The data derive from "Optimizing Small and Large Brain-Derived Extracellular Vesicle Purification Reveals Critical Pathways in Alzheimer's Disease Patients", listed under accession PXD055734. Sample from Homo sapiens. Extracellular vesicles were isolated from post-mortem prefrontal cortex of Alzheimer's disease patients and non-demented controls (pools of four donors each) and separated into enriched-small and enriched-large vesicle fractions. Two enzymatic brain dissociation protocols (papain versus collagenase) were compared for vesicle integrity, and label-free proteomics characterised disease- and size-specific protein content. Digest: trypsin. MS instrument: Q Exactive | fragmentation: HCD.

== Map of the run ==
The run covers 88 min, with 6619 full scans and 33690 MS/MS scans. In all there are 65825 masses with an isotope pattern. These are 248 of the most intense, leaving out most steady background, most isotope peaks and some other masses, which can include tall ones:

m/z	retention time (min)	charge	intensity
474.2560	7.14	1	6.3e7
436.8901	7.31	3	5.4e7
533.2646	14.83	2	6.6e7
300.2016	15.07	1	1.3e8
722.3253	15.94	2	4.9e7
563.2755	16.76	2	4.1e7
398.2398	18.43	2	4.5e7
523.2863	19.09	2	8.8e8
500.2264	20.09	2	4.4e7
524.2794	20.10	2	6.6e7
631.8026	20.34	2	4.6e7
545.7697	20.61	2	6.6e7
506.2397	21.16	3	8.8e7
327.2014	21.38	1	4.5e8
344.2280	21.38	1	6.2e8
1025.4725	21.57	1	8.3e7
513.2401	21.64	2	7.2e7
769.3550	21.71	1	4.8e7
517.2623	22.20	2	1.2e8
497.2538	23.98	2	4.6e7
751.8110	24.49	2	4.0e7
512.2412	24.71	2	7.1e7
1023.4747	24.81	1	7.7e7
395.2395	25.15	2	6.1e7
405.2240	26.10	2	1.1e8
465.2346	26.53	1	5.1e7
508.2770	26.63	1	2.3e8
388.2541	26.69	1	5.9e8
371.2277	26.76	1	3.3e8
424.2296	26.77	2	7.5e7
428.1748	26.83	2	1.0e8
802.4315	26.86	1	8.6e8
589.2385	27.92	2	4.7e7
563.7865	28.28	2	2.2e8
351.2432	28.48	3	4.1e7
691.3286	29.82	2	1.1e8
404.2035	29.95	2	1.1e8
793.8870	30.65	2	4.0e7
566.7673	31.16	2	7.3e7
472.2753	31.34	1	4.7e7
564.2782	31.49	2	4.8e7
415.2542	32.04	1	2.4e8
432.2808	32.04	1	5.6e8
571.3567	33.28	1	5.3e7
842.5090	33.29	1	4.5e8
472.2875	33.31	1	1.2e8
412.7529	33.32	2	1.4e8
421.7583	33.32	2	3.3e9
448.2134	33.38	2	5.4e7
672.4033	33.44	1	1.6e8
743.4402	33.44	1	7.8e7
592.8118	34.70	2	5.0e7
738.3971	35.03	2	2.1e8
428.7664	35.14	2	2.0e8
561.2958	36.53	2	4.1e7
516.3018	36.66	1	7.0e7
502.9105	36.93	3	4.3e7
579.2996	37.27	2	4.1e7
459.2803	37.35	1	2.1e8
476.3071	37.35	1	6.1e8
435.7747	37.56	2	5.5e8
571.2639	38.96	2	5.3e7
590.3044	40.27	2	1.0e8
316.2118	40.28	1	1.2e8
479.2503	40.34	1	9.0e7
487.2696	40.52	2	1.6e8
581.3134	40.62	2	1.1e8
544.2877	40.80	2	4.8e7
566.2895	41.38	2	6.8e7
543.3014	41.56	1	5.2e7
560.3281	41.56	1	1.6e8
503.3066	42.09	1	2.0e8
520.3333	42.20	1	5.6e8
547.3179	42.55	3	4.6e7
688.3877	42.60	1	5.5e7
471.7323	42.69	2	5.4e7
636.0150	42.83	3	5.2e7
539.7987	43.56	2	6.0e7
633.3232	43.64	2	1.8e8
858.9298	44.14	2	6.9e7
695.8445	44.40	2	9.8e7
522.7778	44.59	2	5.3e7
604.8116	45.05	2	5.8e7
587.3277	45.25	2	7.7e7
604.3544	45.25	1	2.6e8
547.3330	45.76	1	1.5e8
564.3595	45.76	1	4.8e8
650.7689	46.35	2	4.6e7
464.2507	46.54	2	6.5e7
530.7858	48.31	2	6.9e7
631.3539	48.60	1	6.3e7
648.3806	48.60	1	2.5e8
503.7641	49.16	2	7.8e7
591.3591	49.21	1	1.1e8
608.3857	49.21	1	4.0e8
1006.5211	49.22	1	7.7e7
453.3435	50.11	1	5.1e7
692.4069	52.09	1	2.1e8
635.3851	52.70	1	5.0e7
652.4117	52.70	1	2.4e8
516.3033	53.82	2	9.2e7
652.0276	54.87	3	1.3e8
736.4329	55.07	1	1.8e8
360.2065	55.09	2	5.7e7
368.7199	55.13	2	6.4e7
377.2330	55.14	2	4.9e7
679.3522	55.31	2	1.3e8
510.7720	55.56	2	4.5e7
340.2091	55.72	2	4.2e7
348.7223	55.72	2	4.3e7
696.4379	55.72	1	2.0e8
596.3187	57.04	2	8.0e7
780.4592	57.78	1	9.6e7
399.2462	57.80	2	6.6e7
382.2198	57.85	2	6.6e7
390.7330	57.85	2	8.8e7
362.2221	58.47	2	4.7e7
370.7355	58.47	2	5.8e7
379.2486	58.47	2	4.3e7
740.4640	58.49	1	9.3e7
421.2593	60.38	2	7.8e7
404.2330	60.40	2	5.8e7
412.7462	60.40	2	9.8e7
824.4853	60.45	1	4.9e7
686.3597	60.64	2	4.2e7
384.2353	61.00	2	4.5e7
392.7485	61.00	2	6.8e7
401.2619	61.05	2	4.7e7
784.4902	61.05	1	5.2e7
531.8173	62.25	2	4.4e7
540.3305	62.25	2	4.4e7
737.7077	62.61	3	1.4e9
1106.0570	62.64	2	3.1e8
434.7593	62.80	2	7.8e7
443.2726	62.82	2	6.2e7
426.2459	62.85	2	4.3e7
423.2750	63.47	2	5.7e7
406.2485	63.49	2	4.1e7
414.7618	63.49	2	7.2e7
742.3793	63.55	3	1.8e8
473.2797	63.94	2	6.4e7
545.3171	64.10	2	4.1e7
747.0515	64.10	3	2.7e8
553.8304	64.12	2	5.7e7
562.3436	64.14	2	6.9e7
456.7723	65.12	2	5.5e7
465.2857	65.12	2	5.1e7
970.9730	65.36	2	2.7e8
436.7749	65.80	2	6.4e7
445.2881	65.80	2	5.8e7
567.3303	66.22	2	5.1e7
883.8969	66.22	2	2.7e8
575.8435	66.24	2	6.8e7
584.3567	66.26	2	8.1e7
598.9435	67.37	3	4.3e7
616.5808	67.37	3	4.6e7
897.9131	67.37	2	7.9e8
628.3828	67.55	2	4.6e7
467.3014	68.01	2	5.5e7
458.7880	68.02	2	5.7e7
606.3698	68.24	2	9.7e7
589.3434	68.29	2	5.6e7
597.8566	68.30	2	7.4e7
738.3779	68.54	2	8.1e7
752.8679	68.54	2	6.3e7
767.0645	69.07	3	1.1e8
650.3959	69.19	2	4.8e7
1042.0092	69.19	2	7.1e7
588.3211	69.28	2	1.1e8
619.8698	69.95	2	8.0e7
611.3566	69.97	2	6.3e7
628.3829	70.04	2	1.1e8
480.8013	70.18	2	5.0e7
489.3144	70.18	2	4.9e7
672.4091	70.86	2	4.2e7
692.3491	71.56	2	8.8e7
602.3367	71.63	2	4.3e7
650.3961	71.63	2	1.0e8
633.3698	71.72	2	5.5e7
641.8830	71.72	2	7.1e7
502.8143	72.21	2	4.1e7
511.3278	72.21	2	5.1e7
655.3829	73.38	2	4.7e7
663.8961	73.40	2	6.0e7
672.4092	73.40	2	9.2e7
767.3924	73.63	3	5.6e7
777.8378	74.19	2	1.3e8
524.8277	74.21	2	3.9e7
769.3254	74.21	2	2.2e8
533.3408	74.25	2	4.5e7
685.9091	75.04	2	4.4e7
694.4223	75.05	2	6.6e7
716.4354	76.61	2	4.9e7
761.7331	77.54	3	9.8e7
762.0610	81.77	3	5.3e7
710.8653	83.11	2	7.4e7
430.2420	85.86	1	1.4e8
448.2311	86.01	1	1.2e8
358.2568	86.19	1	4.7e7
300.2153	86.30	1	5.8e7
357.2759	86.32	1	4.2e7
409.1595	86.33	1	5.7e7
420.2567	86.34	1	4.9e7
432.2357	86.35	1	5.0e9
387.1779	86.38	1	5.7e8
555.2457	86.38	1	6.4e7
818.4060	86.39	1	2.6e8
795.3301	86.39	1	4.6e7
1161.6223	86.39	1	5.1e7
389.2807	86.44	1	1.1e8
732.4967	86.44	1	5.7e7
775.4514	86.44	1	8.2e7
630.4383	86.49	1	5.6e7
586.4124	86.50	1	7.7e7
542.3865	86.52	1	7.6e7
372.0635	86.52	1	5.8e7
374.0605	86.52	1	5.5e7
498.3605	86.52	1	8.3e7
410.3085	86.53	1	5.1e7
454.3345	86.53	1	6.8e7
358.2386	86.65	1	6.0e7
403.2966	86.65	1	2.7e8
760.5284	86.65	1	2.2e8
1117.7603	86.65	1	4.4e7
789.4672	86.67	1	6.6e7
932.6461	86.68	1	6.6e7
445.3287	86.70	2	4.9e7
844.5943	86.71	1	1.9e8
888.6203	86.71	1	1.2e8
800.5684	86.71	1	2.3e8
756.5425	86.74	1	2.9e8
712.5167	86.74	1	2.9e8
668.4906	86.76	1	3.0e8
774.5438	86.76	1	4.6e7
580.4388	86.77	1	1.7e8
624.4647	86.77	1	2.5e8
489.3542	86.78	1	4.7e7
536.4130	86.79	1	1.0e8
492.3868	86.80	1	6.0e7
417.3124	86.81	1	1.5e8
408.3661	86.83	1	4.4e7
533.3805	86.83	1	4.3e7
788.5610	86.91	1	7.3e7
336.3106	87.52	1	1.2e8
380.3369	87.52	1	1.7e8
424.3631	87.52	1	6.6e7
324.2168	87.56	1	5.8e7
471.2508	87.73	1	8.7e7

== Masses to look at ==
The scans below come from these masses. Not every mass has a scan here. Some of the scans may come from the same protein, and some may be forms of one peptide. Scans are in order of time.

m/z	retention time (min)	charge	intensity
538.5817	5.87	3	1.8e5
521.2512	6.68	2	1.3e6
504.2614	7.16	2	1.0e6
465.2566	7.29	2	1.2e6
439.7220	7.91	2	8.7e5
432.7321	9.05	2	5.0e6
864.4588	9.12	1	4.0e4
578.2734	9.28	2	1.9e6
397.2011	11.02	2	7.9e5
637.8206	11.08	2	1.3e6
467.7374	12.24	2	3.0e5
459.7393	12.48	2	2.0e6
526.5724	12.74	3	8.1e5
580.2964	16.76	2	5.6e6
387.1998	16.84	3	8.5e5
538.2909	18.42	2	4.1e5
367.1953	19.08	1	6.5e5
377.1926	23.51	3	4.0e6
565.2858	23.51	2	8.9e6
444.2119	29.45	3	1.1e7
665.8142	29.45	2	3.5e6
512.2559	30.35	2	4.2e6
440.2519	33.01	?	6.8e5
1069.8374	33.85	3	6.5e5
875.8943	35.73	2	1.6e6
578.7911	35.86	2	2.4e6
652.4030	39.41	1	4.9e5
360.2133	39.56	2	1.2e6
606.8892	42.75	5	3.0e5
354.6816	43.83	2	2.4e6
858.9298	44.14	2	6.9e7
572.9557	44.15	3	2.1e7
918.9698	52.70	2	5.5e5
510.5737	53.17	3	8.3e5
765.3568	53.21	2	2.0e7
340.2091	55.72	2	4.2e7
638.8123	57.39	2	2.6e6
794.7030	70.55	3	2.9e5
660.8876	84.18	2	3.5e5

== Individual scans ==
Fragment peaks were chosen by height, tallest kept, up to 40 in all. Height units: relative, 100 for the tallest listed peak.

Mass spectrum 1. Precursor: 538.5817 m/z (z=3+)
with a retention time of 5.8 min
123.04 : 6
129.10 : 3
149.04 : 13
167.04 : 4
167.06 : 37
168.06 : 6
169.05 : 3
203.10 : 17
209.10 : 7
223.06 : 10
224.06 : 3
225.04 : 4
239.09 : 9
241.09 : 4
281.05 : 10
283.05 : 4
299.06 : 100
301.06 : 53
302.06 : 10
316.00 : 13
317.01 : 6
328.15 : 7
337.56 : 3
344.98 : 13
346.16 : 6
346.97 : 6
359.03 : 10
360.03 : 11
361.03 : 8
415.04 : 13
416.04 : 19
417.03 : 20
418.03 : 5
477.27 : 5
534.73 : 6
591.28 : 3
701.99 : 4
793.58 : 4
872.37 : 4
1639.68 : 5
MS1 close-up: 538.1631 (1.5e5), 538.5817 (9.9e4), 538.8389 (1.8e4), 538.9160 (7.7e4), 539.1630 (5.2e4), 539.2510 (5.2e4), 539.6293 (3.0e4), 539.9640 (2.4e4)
Proposed sequence: AHHPTSQHGDLETPS
ID confidence: very likely, 90%
Labelled peaks: 203.10 is y2 | 209.10 is b2 | 328.15 is b3-H2O | 346.16 is b3 | 534.73 is b10 2+ | 591.28 is b11 2+

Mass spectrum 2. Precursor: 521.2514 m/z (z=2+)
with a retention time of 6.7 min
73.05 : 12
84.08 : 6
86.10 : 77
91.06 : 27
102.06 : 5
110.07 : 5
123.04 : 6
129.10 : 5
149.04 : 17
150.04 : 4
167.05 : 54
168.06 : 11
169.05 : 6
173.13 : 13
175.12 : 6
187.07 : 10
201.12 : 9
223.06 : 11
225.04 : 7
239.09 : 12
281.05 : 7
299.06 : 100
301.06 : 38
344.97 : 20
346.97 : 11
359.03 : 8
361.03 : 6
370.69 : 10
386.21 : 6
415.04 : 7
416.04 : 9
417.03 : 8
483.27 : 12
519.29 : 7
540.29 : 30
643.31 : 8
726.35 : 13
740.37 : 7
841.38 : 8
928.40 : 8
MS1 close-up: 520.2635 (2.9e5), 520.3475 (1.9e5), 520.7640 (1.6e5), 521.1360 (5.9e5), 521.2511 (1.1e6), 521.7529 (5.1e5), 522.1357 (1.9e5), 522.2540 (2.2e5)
Proposed sequence: LSDGEGPPGGR
ID confidence: near certain, 99%
Labelled peaks: 86.10 is L/I immonium | 102.06 is E immonium | 173.13 is a2 | 175.12 is y1 | 201.12 is b2 | 386.21 is y4 | 483.27 is y5 | 540.29 is y6 | 726.35 is y8 | 841.38 is y9 | 928.40 is y10

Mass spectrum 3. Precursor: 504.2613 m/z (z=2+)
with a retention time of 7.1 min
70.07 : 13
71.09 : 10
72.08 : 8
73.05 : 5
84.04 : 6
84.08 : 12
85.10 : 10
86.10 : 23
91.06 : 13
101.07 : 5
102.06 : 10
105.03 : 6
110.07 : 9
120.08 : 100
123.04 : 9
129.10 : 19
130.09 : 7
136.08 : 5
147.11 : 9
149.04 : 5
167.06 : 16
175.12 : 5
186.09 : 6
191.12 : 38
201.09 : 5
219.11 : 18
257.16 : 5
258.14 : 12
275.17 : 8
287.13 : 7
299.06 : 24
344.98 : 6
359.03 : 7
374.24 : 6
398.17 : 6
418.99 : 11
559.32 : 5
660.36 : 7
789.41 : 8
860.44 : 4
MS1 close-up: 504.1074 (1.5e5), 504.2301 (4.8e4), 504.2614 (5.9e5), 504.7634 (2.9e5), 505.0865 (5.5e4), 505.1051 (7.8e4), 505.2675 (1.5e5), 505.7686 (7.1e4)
Proposed sequence: FAETGQVQK
ID confidence: near certain, 99%
Labelled peaks: 72.08 is V immonium | 84.04 is E-H2O immonium | 84.08 is K-NH3 immonium | 101.07 is Q immonium | 102.06 is E immonium | 120.08 is F immonium | 129.10 is y1-H2O | 130.09 is y1-NH3 | 147.11 is y1 | 186.09 is internal GQ | 191.12 is a2 | 201.09 is internal AE | 219.11 is b2 | 257.16 is y2-H2O | 258.14 is y2-NH3 | 275.17 is y2 | 287.13 is internal TGQ | 374.24 is y3 | 559.32 is y5 | 660.36 is y6 | 789.41 is y7 | 860.44 is y8

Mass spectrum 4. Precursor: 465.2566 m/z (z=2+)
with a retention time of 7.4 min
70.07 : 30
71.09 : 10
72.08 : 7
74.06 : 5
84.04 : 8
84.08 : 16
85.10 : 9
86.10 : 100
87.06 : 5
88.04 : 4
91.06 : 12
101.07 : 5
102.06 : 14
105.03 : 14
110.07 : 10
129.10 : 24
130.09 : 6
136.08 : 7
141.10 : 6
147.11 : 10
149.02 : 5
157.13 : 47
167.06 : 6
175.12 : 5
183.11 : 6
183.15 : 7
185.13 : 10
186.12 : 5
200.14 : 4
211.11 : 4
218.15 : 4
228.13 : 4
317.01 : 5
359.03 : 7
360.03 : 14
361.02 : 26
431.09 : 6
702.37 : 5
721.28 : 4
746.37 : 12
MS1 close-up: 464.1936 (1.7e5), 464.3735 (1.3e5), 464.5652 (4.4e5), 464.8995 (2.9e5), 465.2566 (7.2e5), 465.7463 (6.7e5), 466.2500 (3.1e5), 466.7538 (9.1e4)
Proposed sequence: LNDGAQIAK
ID confidence: toss-up, 55%
Other candidates: something else [toss-up, 45%]
Labelled peaks: 84.04 is Q-NH3 immonium | 84.08 is K-NH3 immonium | 86.10 is L/I immonium | 87.06 is N immonium | 88.04 is D immonium | 101.07 is Q immonium | 129.10 is y1-H2O | 130.09 is y1-NH3 | 147.11 is y1 | 200.14 is a2 | 211.11 is b2-NH3 | 218.15 is y2 | 228.13 is b2 | 702.37 is y7

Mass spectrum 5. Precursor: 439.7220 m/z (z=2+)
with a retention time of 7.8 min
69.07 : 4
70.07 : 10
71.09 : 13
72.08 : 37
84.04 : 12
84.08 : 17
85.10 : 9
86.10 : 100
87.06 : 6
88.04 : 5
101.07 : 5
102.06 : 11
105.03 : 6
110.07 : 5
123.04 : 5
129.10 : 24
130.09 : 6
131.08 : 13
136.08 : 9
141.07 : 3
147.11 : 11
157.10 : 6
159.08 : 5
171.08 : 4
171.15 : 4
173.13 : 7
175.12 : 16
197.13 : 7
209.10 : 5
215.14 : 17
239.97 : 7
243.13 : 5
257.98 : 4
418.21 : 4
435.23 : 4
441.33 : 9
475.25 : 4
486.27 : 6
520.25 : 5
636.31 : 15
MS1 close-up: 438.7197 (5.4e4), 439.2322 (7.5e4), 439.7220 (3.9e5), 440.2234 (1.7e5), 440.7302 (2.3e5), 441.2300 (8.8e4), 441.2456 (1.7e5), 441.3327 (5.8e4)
Proposed sequence: unassigned

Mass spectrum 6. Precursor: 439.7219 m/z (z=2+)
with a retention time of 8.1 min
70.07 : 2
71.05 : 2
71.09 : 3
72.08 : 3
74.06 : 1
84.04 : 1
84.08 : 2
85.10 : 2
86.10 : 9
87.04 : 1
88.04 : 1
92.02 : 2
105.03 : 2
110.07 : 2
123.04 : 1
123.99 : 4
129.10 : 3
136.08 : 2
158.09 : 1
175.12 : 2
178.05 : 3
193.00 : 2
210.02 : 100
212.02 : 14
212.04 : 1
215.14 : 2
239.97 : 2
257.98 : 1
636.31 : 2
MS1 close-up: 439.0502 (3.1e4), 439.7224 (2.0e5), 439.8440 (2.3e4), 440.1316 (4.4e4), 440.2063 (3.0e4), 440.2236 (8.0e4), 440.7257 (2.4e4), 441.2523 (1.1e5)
Proposed sequence: LESNPYR
ID confidence: long shot, 30%
Other candidates: something else [likely, 70%]
Labelled peaks: 70.07 is P immonium | 84.04 is E-H2O immonium | 86.10 is L/I immonium | 136.08 is Y immonium | 158.09 is y1-NH3 | 175.12 is y1 | 215.14 is a2 | 636.31 is y5

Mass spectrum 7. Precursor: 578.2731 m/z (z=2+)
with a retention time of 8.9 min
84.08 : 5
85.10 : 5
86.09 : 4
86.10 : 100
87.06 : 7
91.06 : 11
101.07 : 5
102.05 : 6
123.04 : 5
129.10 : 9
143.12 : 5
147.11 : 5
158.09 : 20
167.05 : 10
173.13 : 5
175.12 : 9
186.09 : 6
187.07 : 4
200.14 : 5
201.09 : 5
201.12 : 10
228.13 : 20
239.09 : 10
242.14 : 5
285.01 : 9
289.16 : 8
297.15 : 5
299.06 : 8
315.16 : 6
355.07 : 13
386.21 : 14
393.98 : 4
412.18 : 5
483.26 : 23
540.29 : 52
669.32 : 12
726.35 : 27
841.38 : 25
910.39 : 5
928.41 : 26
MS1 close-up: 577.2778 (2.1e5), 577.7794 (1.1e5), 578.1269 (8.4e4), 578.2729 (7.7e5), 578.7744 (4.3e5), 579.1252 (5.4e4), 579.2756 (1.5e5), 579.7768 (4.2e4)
Against scan 2, this peptide measures about 114.04 Da heavier. Recurring here: scan 2's y1, y4, y5, y6, y8, y9 and y10. Moved by the same mass: that scan's b2 to 315.16 (b4 here).
Proposed sequence: GGLSDGEGPPGGR
ID confidence: near certain, 99%
Labelled peaks: 86.10 is L/I immonium | 87.06 is a2 | 102.05 is E immonium | 158.09 is y1-NH3 | 173.13 is internal LS-CO | 175.12 is y1 | 187.07 is internal GE | 200.14 is a3 | 201.12 is internal LS | 228.13 is b3 | 289.16 is y3 | 297.15 is b4-H2O | 315.16 is b4 | 386.21 is y4 | 412.18 is b5-H2O | 483.26 is y5 | 540.29 is y6 | 669.32 is y7 | 726.35 is y8 | 841.38 is y9 | 910.39 is y10-H2O | 928.41 is y10

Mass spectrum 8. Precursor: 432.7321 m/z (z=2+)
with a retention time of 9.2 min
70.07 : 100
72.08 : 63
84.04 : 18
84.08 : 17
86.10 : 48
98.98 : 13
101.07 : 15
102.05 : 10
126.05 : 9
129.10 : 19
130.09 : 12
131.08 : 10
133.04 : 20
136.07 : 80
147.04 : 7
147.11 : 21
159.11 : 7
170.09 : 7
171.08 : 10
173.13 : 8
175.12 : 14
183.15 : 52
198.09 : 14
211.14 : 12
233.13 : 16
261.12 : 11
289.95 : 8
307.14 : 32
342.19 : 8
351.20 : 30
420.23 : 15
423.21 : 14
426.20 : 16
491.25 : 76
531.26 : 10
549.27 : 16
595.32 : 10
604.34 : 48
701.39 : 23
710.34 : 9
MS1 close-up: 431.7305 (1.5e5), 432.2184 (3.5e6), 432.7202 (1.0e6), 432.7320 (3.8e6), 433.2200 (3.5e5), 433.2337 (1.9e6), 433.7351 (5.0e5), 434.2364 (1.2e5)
Proposed sequence: YPITQSR
ID confidence: very likely, 95%
Labelled peaks: 70.07 is P immonium | 84.04 is Q-NH3 immonium | 86.10 is L/I immonium | 101.07 is Q immonium | 136.07 is Y immonium | 175.12 is y1 | 183.15 is internal PI-CO | 211.14 is internal PI | 233.13 is a2 | 261.12 is b2 | 342.19 is y6-H2O 2+ | 351.20 is y6 2+ | 491.25 is y4 | 604.34 is y5 | 701.39 is y6

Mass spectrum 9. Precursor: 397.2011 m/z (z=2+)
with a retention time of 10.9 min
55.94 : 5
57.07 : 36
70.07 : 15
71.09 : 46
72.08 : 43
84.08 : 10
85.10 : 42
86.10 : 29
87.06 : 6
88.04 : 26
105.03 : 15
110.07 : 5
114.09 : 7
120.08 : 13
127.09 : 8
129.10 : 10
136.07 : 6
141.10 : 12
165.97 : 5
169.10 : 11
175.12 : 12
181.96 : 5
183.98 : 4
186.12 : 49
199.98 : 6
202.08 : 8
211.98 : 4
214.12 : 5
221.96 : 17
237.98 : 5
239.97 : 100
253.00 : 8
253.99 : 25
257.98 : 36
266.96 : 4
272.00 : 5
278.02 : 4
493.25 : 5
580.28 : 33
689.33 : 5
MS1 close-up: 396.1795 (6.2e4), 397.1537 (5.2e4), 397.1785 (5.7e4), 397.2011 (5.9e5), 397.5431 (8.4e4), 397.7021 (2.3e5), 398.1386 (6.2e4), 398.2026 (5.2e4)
Proposed sequence: NVSNFGR
ID confidence: long shot, 25%
Other candidates: something else [likely, 75%]
Labelled peaks: 72.08 is V immonium | 87.06 is a1 | 120.08 is F immonium | 175.12 is y1 | 186.12 is a2 | 214.12 is b2 | 493.25 is y4 | 580.28 is y5

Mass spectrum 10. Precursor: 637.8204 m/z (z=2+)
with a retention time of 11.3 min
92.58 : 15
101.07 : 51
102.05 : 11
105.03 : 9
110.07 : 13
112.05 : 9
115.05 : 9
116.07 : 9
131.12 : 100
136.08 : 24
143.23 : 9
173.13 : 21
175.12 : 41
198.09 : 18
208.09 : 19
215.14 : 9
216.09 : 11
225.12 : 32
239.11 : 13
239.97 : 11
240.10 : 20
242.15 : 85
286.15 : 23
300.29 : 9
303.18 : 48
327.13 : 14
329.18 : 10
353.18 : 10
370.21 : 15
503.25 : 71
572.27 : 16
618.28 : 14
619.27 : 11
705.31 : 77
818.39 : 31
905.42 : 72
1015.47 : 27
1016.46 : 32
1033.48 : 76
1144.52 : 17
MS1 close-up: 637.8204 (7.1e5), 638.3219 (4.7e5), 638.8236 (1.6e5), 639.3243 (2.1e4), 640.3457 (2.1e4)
Proposed sequence: LQQSISDAEQR
ID confidence: near certain, 99%
Labelled peaks: 101.07 is Q immonium | 102.05 is E immonium | 175.12 is y1 | 198.09 is internal QS-H2O | 216.09 is internal QS | 225.12 is b2-NH3 | 242.15 is b2 | 286.15 is y2-NH3 | 303.18 is y2 | 329.18 is internal QSI | 353.18 is b3-NH3 | 370.21 is b3 | 503.25 is y4 | 572.27 is y10-H2O 2+ | 618.28 is y5 | 705.31 is y6 | 818.39 is y7 | 905.42 is y8 | 1015.47 is y9-H2O | 1016.46 is y9-NH3 | 1033.48 is y9 | 1144.52 is y10-NH3

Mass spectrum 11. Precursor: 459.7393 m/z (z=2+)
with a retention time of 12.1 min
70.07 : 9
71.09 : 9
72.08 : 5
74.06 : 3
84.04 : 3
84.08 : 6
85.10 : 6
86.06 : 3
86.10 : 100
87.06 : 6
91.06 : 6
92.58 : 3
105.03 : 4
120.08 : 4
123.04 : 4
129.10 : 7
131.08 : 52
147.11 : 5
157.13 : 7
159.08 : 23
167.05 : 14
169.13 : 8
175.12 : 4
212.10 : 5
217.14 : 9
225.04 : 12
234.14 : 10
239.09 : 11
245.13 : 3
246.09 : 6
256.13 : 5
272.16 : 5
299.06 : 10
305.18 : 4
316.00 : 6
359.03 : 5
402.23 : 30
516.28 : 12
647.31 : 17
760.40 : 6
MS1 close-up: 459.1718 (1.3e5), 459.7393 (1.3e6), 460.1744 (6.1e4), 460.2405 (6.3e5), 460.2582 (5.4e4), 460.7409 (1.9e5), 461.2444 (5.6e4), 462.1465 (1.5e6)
Proposed sequence: SAIMNPASK
ID confidence: near certain, 99%
Labelled peaks: 70.07 is P immonium | 84.08 is K-NH3 immonium | 86.10 is L/I immonium | 87.06 is N immonium | 129.10 is y1-H2O | 131.08 is a2 | 147.11 is y1 | 159.08 is b2 | 212.10 is internal NP | 217.14 is internal IM-CO | 234.14 is y2 | 245.13 is internal IM | 246.09 is internal MN | 256.13 is internal PAS | 272.16 is b3 | 305.18 is y3 | 402.23 is y4 | 516.28 is y5 | 647.31 is y6 | 760.40 is y7

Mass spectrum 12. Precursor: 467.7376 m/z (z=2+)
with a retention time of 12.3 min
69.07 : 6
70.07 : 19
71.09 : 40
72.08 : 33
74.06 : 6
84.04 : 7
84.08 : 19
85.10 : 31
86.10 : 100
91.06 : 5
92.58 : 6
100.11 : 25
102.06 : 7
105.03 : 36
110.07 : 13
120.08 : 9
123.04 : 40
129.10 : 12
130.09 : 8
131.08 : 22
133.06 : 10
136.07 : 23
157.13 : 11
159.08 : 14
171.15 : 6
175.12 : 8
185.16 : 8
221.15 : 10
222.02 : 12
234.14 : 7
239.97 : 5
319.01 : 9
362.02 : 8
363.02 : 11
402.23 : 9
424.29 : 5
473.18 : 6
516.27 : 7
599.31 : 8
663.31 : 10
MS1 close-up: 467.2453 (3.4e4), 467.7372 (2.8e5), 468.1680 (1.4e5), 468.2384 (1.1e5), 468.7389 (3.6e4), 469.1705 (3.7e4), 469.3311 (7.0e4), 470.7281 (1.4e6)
Compared with scan 11, the neutral mass is about 16.00 Da heavier. Shared peaks include that scan's b2, y2, y4 and y5. Shifted by that mass: scan 11's y6 to 663.31.
Proposed sequence: SAIM(+15.99)NPASK
ID confidence: very likely, 85%
Other candidates: something else [long shot, 15%]
Labelled peaks: 70.07 is P immonium | 84.08 is K-NH3 immonium | 86.10 is L/I immonium | 129.10 is y1-H2O | 130.09 is y1-NH3 | 131.08 is a2 | 159.08 is b2 | 234.14 is y2 | 402.23 is y4 | 516.27 is y5 | 599.31 is y6-CH4SO | 663.31 is y6

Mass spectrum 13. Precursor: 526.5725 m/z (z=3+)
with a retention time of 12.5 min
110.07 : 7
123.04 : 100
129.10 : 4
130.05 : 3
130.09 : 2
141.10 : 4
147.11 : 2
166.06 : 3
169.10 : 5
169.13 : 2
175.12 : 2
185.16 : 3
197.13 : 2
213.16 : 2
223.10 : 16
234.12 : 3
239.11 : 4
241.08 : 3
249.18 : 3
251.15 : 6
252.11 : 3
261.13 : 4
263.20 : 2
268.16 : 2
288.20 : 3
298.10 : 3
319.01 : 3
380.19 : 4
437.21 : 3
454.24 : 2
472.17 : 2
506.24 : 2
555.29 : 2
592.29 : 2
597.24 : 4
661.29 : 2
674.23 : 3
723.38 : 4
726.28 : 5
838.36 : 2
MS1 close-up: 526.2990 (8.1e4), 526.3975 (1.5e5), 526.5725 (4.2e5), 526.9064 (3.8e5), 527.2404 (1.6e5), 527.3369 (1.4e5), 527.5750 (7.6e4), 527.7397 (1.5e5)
Proposed sequence: IHEGC(+57.02)EEPATHNAL
ID confidence: near certain, 99%
Labelled peaks: 110.07 is H immonium | 251.15 is b2 | 380.19 is b3 | 437.21 is b4 | 454.24 is y4 | 555.29 is y5 | 597.24 is b5 | 723.38 is y7 | 726.28 is b6

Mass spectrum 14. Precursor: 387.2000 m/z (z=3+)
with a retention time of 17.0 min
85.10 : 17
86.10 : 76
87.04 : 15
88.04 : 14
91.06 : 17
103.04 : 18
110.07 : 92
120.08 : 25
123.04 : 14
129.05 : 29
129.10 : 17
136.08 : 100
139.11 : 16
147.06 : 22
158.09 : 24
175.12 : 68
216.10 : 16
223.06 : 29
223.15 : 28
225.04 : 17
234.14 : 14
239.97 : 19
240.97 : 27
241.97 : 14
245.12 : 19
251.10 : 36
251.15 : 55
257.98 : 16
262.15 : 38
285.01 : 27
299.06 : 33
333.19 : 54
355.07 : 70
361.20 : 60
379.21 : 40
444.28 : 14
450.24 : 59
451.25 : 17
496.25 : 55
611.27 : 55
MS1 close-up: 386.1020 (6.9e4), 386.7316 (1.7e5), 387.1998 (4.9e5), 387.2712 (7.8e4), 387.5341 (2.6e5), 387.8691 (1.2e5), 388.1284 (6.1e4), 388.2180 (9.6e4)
Proposed sequence: HLQAVDYASR
ID confidence: near certain, 99%
Labelled peaks: 86.10 is L/I immonium | 88.04 is D immonium | 110.07 is H immonium | 136.08 is Y immonium | 158.09 is y1-NH3 | 175.12 is y1 | 223.15 is a2 | 245.12 is y2-NH3 | 251.15 is b2 | 262.15 is y2 | 333.19 is y3 | 361.20 is b3-H2O | 379.21 is b3 | 450.24 is b4 | 496.25 is y4 | 611.27 is y5

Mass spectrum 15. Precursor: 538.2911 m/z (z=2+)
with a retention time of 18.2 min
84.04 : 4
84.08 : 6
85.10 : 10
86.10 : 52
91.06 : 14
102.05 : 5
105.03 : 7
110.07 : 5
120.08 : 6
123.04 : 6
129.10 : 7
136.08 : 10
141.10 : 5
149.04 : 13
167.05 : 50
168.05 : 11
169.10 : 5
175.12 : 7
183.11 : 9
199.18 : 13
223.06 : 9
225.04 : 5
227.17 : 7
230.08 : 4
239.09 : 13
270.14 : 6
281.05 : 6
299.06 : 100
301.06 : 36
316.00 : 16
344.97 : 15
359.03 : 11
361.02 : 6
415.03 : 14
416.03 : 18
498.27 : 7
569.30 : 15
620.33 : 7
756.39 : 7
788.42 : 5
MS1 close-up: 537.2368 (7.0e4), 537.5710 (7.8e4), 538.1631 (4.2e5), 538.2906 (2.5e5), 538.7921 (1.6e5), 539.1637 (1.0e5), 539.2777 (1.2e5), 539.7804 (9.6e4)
Proposed sequence: TVPSAKETSR
ID confidence: toss-up, 60%
Other candidates: something else [toss-up, 40%]
Labelled peaks: 84.04 is E-H2O immonium | 84.08 is K-NH3 immonium | 102.05 is E immonium | 175.12 is y1 | 183.11 is b2-H2O | 620.33 is y5

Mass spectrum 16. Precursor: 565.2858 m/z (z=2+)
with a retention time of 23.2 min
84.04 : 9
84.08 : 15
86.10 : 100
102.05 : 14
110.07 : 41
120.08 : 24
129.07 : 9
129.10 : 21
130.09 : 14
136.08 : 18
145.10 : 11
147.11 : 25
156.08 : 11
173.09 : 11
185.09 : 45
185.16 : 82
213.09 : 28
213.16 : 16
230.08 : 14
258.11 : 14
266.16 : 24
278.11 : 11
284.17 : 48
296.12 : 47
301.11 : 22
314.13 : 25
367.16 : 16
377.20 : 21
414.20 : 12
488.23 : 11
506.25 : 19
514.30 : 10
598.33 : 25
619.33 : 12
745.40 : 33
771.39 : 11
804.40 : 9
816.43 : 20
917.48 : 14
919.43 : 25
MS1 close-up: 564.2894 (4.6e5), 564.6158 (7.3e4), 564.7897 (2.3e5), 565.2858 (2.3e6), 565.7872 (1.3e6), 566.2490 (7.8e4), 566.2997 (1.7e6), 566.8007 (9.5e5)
Proposed sequence: DPTAFGSGIHK
ID confidence: near certain, 99%
Labelled peaks: 84.08 is K-NH3 immonium | 86.10 is L/I immonium | 110.07 is H immonium | 120.08 is F immonium | 129.10 is y1-H2O | 130.09 is y1-NH3 | 145.10 is internal TA-CO | 147.11 is y1 | 173.09 is internal TA | 185.09 is a2 | 213.09 is b2 | 266.16 is y2-H2O | 284.17 is y2 | 296.12 is b3-H2O | 314.13 is b3 | 367.16 is b4-H2O | 598.33 is y6 | 745.40 is y7 | 816.43 is y8 | 917.48 is y9

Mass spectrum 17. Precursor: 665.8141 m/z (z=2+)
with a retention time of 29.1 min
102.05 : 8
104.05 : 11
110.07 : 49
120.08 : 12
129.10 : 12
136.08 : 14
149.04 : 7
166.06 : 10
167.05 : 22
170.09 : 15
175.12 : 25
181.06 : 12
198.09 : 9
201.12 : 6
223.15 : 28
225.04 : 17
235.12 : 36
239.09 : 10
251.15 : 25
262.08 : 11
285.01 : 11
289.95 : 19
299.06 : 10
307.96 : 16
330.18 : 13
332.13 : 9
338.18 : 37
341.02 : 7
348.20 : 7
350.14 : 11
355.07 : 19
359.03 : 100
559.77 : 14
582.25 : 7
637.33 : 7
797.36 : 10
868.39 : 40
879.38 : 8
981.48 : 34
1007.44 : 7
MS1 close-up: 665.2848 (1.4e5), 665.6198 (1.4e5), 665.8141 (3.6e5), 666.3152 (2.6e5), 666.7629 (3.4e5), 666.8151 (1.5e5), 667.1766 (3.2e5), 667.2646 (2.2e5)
Proposed sequence: DPHLAC(+57.02)VAYER
ID confidence: near certain, 99%
Labelled peaks: 102.05 is E immonium | 110.07 is H immonium | 136.08 is Y immonium | 175.12 is y1 | 332.13 is b3-H2O | 350.14 is b3 | 559.77 is y9 2+ | 637.33 is y5 | 797.36 is y6 | 868.39 is y7 | 981.48 is y8

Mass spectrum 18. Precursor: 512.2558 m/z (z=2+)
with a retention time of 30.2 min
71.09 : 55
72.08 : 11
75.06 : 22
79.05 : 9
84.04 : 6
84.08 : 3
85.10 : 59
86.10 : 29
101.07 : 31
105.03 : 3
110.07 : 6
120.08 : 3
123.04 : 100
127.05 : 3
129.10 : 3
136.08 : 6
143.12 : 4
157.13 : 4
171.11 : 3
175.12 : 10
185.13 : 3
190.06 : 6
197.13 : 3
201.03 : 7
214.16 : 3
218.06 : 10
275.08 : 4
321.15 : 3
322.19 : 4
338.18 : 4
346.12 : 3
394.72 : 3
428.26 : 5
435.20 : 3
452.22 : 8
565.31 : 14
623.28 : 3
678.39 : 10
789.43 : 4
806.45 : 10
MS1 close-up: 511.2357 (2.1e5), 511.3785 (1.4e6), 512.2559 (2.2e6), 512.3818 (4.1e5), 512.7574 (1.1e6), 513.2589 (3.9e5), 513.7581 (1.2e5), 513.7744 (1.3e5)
Proposed sequence: GC(+57.02)QIINYR
ID confidence: near certain, 99%
Labelled peaks: 84.04 is Q-NH3 immonium | 86.10 is L/I immonium | 101.07 is Q immonium | 136.08 is Y immonium | 175.12 is y1 | 190.06 is a2 | 218.06 is b2 | 321.15 is y2-NH3 | 338.18 is y2 | 346.12 is b3 | 435.20 is y3-NH3 | 452.22 is y3 | 565.31 is y4 | 678.39 is y5 | 789.43 is y6-NH3 | 806.45 is y6

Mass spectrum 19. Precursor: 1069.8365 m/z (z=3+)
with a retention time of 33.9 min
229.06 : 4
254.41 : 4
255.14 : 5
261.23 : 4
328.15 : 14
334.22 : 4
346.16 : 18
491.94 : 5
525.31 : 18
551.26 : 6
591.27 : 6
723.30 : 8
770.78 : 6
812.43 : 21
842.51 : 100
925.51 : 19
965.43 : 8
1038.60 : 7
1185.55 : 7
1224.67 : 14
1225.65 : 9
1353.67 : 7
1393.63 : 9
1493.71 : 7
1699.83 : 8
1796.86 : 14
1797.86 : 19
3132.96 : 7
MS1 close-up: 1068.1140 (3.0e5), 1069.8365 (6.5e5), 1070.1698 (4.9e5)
Relative to scan 1, this peptide measures about 1593.76 Da heavier. The peaks in common include scan 1's b3 and b11 2+. Shifted by that mass: scan 1's y2 to 1796.86 (y18 here).
Proposed sequence: AHHPTSQHGDLETPSSGDEGEILSAEGPPVR
ID confidence: very likely, 90%
Labelled peaks: 328.15 is b3-H2O | 346.16 is b3 | 525.31 is y5 | 551.26 is internal PTSQH | 591.27 is b11 2+ | 812.43 is y8 | 925.51 is y9 | 1038.60 is y10 | 1224.67 is y12 | 1393.63 is b13-H2O | 1699.83 is y17 | 1796.86 is y18 | 1797.86 is y18 isotope

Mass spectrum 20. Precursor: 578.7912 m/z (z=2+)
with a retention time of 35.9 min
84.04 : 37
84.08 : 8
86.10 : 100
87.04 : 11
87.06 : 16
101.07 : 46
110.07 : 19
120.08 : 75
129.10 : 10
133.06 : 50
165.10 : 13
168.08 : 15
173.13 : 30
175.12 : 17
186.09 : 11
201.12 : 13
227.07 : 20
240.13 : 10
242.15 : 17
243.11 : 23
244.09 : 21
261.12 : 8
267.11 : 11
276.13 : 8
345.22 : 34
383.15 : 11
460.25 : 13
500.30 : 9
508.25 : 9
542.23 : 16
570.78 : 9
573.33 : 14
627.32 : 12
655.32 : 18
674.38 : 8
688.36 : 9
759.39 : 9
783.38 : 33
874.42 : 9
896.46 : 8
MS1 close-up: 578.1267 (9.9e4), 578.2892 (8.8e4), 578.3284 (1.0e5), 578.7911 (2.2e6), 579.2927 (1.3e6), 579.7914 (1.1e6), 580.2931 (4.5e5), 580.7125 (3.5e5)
Proposed sequence: FQEHLQLQN
ID confidence: near certain, 99%
Labelled peaks: 84.04 is E-H2O immonium | 86.10 is L/I immonium | 87.06 is N immonium | 101.07 is Q immonium | 110.07 is H immonium | 120.08 is F immonium | 133.06 is y1 | 242.15 is internal LQ | 243.11 is y2-H2O | 244.09 is y2-NH3 | 261.12 is y2 | 267.11 is internal EH | 276.13 is b2 | 508.25 is internal QEHL | 542.23 is b4 | 627.32 is a5 | 655.32 is b5 | 783.38 is b6 | 896.46 is b7

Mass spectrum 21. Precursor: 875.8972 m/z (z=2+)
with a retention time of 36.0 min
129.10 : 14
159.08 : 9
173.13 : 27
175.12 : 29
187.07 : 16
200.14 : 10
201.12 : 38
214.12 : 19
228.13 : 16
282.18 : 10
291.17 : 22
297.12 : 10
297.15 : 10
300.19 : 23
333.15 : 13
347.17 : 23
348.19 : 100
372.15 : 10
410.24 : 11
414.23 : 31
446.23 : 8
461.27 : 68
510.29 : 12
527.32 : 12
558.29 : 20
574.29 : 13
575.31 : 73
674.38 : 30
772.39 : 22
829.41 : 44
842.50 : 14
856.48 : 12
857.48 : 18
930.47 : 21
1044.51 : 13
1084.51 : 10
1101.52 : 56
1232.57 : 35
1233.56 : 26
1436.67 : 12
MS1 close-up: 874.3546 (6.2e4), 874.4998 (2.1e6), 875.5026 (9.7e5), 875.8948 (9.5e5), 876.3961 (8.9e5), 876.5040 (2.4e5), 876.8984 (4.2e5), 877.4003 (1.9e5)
Proposed sequence: GEQGFMGNTGPTGAVGDR
ID confidence: near certain, 99%
Labelled peaks: 159.08 is a2 | 175.12 is y1 | 187.07 is b2 | 228.13 is internal GAV | 297.12 is b3-H2O | 333.15 is internal QGF | 347.17 is y3 | 372.15 is b4 | 446.23 is y4 | 574.29 is y6 | 772.39 is y8 | 829.41 is y9 | 930.47 is y10 | 1044.51 is y11 | 1101.52 is y12 | 1232.57 is y13 | 1436.67 is y15

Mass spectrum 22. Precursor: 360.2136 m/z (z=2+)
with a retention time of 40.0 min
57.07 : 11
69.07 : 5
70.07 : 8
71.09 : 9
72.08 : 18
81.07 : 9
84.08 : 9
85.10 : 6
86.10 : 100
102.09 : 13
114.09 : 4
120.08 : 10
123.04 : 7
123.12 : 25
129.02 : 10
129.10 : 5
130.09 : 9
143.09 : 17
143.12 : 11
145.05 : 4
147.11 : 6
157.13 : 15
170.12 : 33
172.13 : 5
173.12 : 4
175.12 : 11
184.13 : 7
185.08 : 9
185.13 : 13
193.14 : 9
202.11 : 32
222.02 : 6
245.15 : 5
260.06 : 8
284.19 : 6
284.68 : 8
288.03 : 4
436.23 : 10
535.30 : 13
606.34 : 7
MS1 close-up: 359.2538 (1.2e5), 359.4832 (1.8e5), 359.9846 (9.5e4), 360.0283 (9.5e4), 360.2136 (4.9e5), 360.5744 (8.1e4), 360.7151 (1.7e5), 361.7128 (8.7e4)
Proposed sequence: IAVGGFR
ID confidence: near certain, 98%
Labelled peaks: 72.08 is V immonium | 86.10 is L/I immonium | 120.08 is F immonium | 157.13 is a2 | 175.12 is y1 | 185.13 is b2 | 436.23 is y4 | 535.30 is y5 | 606.34 is y6

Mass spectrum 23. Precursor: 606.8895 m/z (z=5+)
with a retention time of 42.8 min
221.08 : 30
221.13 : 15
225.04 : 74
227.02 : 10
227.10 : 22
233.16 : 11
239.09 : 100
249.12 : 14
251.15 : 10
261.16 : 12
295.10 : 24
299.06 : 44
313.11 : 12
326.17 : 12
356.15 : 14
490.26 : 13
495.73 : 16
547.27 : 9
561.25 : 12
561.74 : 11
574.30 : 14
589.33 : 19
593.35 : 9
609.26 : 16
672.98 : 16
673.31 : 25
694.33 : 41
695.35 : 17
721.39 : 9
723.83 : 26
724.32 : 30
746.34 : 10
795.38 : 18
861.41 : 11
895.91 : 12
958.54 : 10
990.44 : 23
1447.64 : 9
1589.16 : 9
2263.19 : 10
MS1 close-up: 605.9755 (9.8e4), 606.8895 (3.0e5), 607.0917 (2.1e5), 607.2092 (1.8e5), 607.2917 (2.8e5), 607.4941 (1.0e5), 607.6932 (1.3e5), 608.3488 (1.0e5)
Proposed sequence: LFTEPSEPLPEESKPVEMPFHHC(+57.02)HR
ID confidence: very likely, 90%
Labelled peaks: 233.16 is a2 | 261.16 is b2 | 495.73 is y7 2+ | 561.25 is y8 2+ | 609.26 is y4 | 672.98 is y16 3+ | 673.31 is y16 3+ isotope | 723.83 is y11 2+ | 724.32 is y11 2+ isotope | 746.34 is y5 | 895.91 is y14 2+ | 990.44 is y7

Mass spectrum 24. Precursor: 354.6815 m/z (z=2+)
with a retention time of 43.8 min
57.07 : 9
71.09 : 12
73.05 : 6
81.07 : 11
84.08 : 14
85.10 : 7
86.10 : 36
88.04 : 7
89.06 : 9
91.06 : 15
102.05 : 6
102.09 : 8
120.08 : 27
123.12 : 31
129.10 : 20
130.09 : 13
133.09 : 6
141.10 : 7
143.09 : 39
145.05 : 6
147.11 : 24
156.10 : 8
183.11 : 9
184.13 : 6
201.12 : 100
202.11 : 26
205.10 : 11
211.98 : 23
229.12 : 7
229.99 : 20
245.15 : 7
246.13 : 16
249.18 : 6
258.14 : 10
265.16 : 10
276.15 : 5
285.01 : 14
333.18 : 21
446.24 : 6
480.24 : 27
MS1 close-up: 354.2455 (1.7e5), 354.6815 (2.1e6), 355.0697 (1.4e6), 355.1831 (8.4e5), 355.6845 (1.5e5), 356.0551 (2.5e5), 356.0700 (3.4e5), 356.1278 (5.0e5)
Proposed sequence: SIGGEVF
ID confidence: likely, 70%
Other candidates: SIGESSK picked at isotope +1 [long shot, 5%]; something else [long shot, 25%]
Labelled peaks, assuming the first: 86.10 is L/I immonium | 102.05 is E immonium | 120.08 is F immonium | 183.11 is b2-H2O | 201.12 is b2 | 258.14 is b3 | 265.16 is y2

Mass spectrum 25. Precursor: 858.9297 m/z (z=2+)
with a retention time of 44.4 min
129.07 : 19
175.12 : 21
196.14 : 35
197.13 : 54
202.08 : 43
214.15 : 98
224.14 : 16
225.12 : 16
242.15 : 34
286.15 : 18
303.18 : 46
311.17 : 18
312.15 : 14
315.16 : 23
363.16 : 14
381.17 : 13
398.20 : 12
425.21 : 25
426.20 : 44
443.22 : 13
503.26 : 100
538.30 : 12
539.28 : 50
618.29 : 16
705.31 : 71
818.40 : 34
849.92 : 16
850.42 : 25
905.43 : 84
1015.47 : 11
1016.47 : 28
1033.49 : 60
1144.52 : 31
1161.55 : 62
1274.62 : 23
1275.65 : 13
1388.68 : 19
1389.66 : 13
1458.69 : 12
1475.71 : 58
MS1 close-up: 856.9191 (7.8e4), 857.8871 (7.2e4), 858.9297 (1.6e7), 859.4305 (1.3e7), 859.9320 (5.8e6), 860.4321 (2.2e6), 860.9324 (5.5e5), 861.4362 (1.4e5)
Against scan 10, the neutral mass is about 442.22 Da heavier. The peaks in common include scan 10's y1, y2, y4, y5, y6, y7, y8 and y9.
Proposed sequence: QISNLQQSISDAEQR
ID confidence: near certain, 99%
Labelled peaks: 175.12 is y1 | 202.08 is internal SN | 214.15 is a2 | 224.14 is b2-H2O | 225.12 is b2-NH3 | 242.15 is b2 | 286.15 is y2-NH3 | 303.18 is y2 | 311.17 is b3-H2O | 312.15 is b3-NH3 | 315.16 is internal ISN | 425.21 is b4-H2O | 426.20 is b4-NH3 | 443.22 is b4 | 503.26 is y4 | 538.30 is b5-H2O | 539.28 is b5-NH3 | 618.29 is y5 | 705.31 is y6 | 818.40 is y7 | 849.92 is parent-H2O 2+ | 850.42 is parent-H2O 2+ isotope | 905.43 is y8 | 1015.47 is y9-H2O | 1016.47 is y9-NH3 | 1033.49 is y9 | 1144.52 is y10-NH3 | 1161.55 is y10 | 1274.62 is y11 | 1388.68 is y12 | 1475.71 is y13

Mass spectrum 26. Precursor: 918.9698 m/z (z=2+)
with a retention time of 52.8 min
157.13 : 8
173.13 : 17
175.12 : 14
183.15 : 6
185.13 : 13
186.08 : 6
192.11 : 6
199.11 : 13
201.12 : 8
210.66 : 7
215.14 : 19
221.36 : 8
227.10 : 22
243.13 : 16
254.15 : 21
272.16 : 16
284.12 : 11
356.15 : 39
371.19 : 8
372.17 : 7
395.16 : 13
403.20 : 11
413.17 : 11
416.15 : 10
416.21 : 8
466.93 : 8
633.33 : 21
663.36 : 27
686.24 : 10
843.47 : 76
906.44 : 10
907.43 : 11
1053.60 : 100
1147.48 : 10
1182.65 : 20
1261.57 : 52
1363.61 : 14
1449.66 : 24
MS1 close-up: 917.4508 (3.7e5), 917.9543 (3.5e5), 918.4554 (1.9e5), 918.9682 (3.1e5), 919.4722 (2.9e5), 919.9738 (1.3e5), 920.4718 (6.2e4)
Proposed sequence: LEEGPEEPLPLGNTSVR
ID confidence: very likely, 90%
Labelled peaks: 175.12 is y1 | 215.14 is a2 | 243.13 is b2 | 284.12 is internal EGP | 356.15 is internal PEE | 372.17 is b3 | 413.17 is internal EEGP | 633.33 is y6 | 843.47 is y8 | 1053.60 is y10 | 1182.65 is y11

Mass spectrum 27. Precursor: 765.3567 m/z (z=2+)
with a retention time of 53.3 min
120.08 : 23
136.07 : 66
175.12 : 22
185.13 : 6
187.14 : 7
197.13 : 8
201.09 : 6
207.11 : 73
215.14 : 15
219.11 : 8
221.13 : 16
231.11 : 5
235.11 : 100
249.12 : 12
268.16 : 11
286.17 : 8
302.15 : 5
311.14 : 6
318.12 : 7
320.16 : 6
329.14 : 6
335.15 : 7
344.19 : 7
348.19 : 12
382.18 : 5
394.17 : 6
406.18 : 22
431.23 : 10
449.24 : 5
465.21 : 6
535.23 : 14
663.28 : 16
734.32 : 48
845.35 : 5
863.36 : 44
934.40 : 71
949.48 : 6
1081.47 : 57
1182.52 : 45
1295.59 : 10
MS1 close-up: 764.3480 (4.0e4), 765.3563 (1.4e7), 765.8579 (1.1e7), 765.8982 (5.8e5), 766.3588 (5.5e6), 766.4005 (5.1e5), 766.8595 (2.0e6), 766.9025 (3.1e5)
Proposed sequence: YALTFAEAQEAC(+57.02)R
ID confidence: near certain, 99%
Labelled peaks: 120.08 is F immonium | 136.07 is Y immonium | 175.12 is y1 | 185.13 is internal AL | 187.14 is internal LT-CO | 197.13 is internal LT-H2O | 201.09 is internal AE | 207.11 is a2 | 215.14 is internal LT | 219.11 is internal FA | 221.13 is internal TF-CO | 231.11 is internal TF-H2O | 235.11 is b2 | 249.12 is internal TF | 268.16 is internal ALT-H2O | 286.17 is internal ALT | 302.15 is internal TFA-H2O | 311.14 is internal EAQ-H2O | 320.16 is internal TFA | 329.14 is internal EAQ | 335.15 is y2 | 348.19 is b3 | 406.18 is y3 | 431.23 is b4-H2O | 449.24 is b4 | 535.23 is y4 | 663.28 is y5 | 734.32 is y6 | 845.35 is y7-H2O | 863.36 is y7 | 934.40 is y8 | 1081.47 is y9 | 1182.52 is y10 | 1295.59 is y11

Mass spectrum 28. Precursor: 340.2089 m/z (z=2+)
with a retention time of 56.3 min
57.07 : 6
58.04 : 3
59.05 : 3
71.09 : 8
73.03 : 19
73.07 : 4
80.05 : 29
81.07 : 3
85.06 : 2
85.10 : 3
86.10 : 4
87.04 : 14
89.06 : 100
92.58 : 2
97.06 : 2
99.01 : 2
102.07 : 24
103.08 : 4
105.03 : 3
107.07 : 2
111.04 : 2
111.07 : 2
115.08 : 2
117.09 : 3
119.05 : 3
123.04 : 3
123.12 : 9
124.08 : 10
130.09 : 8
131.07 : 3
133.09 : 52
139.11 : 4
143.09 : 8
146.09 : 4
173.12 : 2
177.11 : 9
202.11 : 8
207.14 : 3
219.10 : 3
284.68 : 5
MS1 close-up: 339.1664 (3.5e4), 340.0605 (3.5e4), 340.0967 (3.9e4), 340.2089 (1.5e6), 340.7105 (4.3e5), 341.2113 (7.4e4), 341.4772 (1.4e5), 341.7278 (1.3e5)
Proposed sequence: no peptide assigned

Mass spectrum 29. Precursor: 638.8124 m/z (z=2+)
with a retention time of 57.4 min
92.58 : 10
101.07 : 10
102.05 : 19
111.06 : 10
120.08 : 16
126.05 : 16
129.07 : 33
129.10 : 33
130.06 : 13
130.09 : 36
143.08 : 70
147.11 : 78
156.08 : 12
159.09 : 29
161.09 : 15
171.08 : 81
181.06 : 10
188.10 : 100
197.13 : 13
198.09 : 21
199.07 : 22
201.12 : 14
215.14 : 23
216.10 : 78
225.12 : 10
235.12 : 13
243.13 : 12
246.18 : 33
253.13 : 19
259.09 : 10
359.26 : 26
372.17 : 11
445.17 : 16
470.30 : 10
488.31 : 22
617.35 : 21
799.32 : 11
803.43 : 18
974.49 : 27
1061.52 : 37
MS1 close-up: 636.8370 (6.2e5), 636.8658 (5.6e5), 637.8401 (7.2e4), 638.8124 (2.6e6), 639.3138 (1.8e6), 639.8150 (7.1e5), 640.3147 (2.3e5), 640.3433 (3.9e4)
Proposed sequence: NTSGNWEELVK
ID confidence: near certain, 99%
Labelled peaks: 102.05 is E immonium | 129.10 is y1-H2O | 130.09 is y1-NH3 | 147.11 is y1 | 159.09 is W immonium | 188.10 is a2 | 198.09 is b2-H2O | 199.07 is b2-NH3 | 215.14 is internal EL-CO | 216.10 is b2 | 225.12 is internal EL-H2O | 243.13 is internal EL | 246.18 is y2 | 359.26 is y3 | 372.17 is internal EEL | 445.17 is internal WEE | 470.30 is y4-H2O | 488.31 is y4 | 617.35 is y5 | 803.43 is y6 | 974.49 is y8 | 1061.52 is y9

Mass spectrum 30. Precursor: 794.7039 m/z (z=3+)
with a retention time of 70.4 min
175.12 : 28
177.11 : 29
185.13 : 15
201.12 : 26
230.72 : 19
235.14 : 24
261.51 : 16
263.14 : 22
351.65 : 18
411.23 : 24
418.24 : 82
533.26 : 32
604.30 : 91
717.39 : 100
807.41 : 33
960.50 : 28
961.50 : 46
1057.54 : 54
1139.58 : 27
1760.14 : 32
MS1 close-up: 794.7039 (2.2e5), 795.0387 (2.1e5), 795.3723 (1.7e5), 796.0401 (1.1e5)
Proposed sequence: LAWHEGLDQC(+57.02)DPGWLADGSVR
ID confidence: very likely, 90%
Labelled peaks: 175.12 is y1 | 185.13 is b2 | 418.24 is y4 | 533.26 is y5 | 604.30 is y6 | 717.39 is y7 | 807.41 is b7 | 1057.54 is y10

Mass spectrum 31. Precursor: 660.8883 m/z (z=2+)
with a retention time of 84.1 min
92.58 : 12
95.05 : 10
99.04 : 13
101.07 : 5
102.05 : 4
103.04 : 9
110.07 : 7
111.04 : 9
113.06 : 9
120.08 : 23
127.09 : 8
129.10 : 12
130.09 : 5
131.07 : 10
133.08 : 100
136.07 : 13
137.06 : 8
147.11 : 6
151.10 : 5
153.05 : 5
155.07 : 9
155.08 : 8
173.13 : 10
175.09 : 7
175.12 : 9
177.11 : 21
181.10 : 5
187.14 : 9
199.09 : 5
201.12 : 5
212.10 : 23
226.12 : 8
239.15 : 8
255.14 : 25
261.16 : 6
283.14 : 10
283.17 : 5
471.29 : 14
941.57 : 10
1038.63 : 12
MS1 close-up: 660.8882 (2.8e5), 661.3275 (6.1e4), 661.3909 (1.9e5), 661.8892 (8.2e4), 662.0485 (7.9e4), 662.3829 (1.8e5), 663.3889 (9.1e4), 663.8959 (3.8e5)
Proposed sequence: GPGAPPPLLFLNK
ID confidence: near certain, 99%
Labelled peaks: 120.08 is F immonium | 127.09 is a2 | 129.10 is y1-H2O | 130.09 is y1-NH3 | 147.11 is y1 | 155.08 is b2 | 212.10 is b3 | 226.12 is internal PGA | 255.14 is a4 | 261.16 is y2 | 283.14 is b4 | 471.29 is y8 2+ | 941.57 is y8 | 1038.63 is y9

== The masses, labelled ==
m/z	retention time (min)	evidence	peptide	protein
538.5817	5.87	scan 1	AHHPTSQHGDLETPS	NCAN
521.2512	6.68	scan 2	LSDGEGPPGGR	SV2A
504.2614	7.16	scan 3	FAETGQVQK	CLTC
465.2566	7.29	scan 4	LNDGAQIAK (uncertain)	HAPLN1, if the peptide is right
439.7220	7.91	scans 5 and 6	LESNPYR (only a guess)	CLTC (or a close relative), if the peptide is right
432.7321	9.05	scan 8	YPITQSR	NCAN
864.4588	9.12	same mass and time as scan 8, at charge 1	YPITQSR	NCAN
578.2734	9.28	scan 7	GGLSDGEGPPGGR	SV2A
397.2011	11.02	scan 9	NVSNFGR (only a guess)	CLTC, if the peptide is right
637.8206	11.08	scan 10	LQQSISDAEQR	KRT1 (or a close relative), a contaminant
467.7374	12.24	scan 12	SAIM(+15.99)NPASK	CLTC (or a close relative)
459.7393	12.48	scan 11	SAIMNPASK	CLTC (or a close relative)
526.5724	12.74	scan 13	IHEGC(+57.02)EEPATHNAL	CLTC
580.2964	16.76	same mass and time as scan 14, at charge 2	HLQAVDYASR	SV2A
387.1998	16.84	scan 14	HLQAVDYASR	SV2A
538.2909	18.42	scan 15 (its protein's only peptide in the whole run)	TVPSAKETSR (uncertain)	RSRP1, if the peptide is right (rests on one peptide)
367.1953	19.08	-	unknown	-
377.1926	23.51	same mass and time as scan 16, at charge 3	DPTAFGSGIHK	HAPLN1
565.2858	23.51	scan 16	DPTAFGSGIHK	HAPLN1
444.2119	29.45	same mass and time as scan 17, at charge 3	DPHLAC(+57.02)VAYER	CLTC (or a close relative)
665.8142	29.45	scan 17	DPHLAC(+57.02)VAYER	CLTC (or a close relative)
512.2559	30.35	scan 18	GC(+57.02)QIINYR	CLTC
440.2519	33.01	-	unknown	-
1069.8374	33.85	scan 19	AHHPTSQHGDLETPSSGDEGEILSAEGPPVR	NCAN
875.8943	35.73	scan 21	GEQGFMGNTGPTGAVGDR	COL4A2
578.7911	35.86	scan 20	FQEHLQLQN	CLTC
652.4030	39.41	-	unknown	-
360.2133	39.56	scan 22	IAVGGFR	KRT85 (or a close relative), a contaminant
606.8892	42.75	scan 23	LFTEPSEPLPEESKPVEMPFHHC(+57.02)HR	SLC30A3
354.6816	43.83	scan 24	SIGGEVF (uncertain)	ADH1 of Saccharomyces cerevisiae, a contaminant, if the peptide is right
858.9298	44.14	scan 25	QISNLQQSISDAEQR	KRT1 (or a close relative), a contaminant
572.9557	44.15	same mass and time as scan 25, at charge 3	QISNLQQSISDAEQR	KRT1 (or a close relative), a contaminant
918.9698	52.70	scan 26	LEEGPEEPLPLGNTSVR	SLC30A3
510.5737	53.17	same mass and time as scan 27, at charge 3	YALTFAEAQEAC(+57.02)R	NCAN
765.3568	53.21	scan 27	YALTFAEAQEAC(+57.02)R	NCAN
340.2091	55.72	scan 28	likely a PEG-type polymer or detergent, in a series with steps of C2H4O	-
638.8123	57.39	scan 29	NTSGNWEELVK	CLTC
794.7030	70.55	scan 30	LAWHEGLDQC(+57.02)DPGWLADGSVR	NCAN
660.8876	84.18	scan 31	GPGAPPPLLFLNK	RTN1

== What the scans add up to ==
- Scans 1, 8, 19, 27 and 30: 5 peptides of Neurocan core protein (NCAN, O14594). These scans cover residues 171-183, 218-224, 295-315 and 358-388 of its 1321 residues.
- Scans 2, 7 and 14: 3 peptides of Synaptic vesicle glycoprotein 2A (SV2A, Q7L0J3). These scans cover residues 124-136 and 474-483 of its 742 residues.
- Scans 3, 11, 12, 13, 17, 18, 20 and 29: 7 peptides of Clathrin heavy chain 1 (CLTC, Q00610). These scans cover residues 9-17, 70-78, 150-157, 492-500, 866-879, 913-923 and 1145-1155 of its 1675 residues. 2 of the peptides could also come from a close relative. Scans 6 and 9 may belong here too.
- Scans 10 and 25: 2 peptides of Keratin, type II cytoskeletal 1 (KRT1, P04264), a common contaminant. These scans cover residues 418-432 of its 644 residues.
- Scans 23 and 26: 2 peptides of Probable proton-coupled zinc antiporter SLC30A3 (SLC30A3, Q99726). These scans cover residues 33-57 and 217-233 of its 388 residues.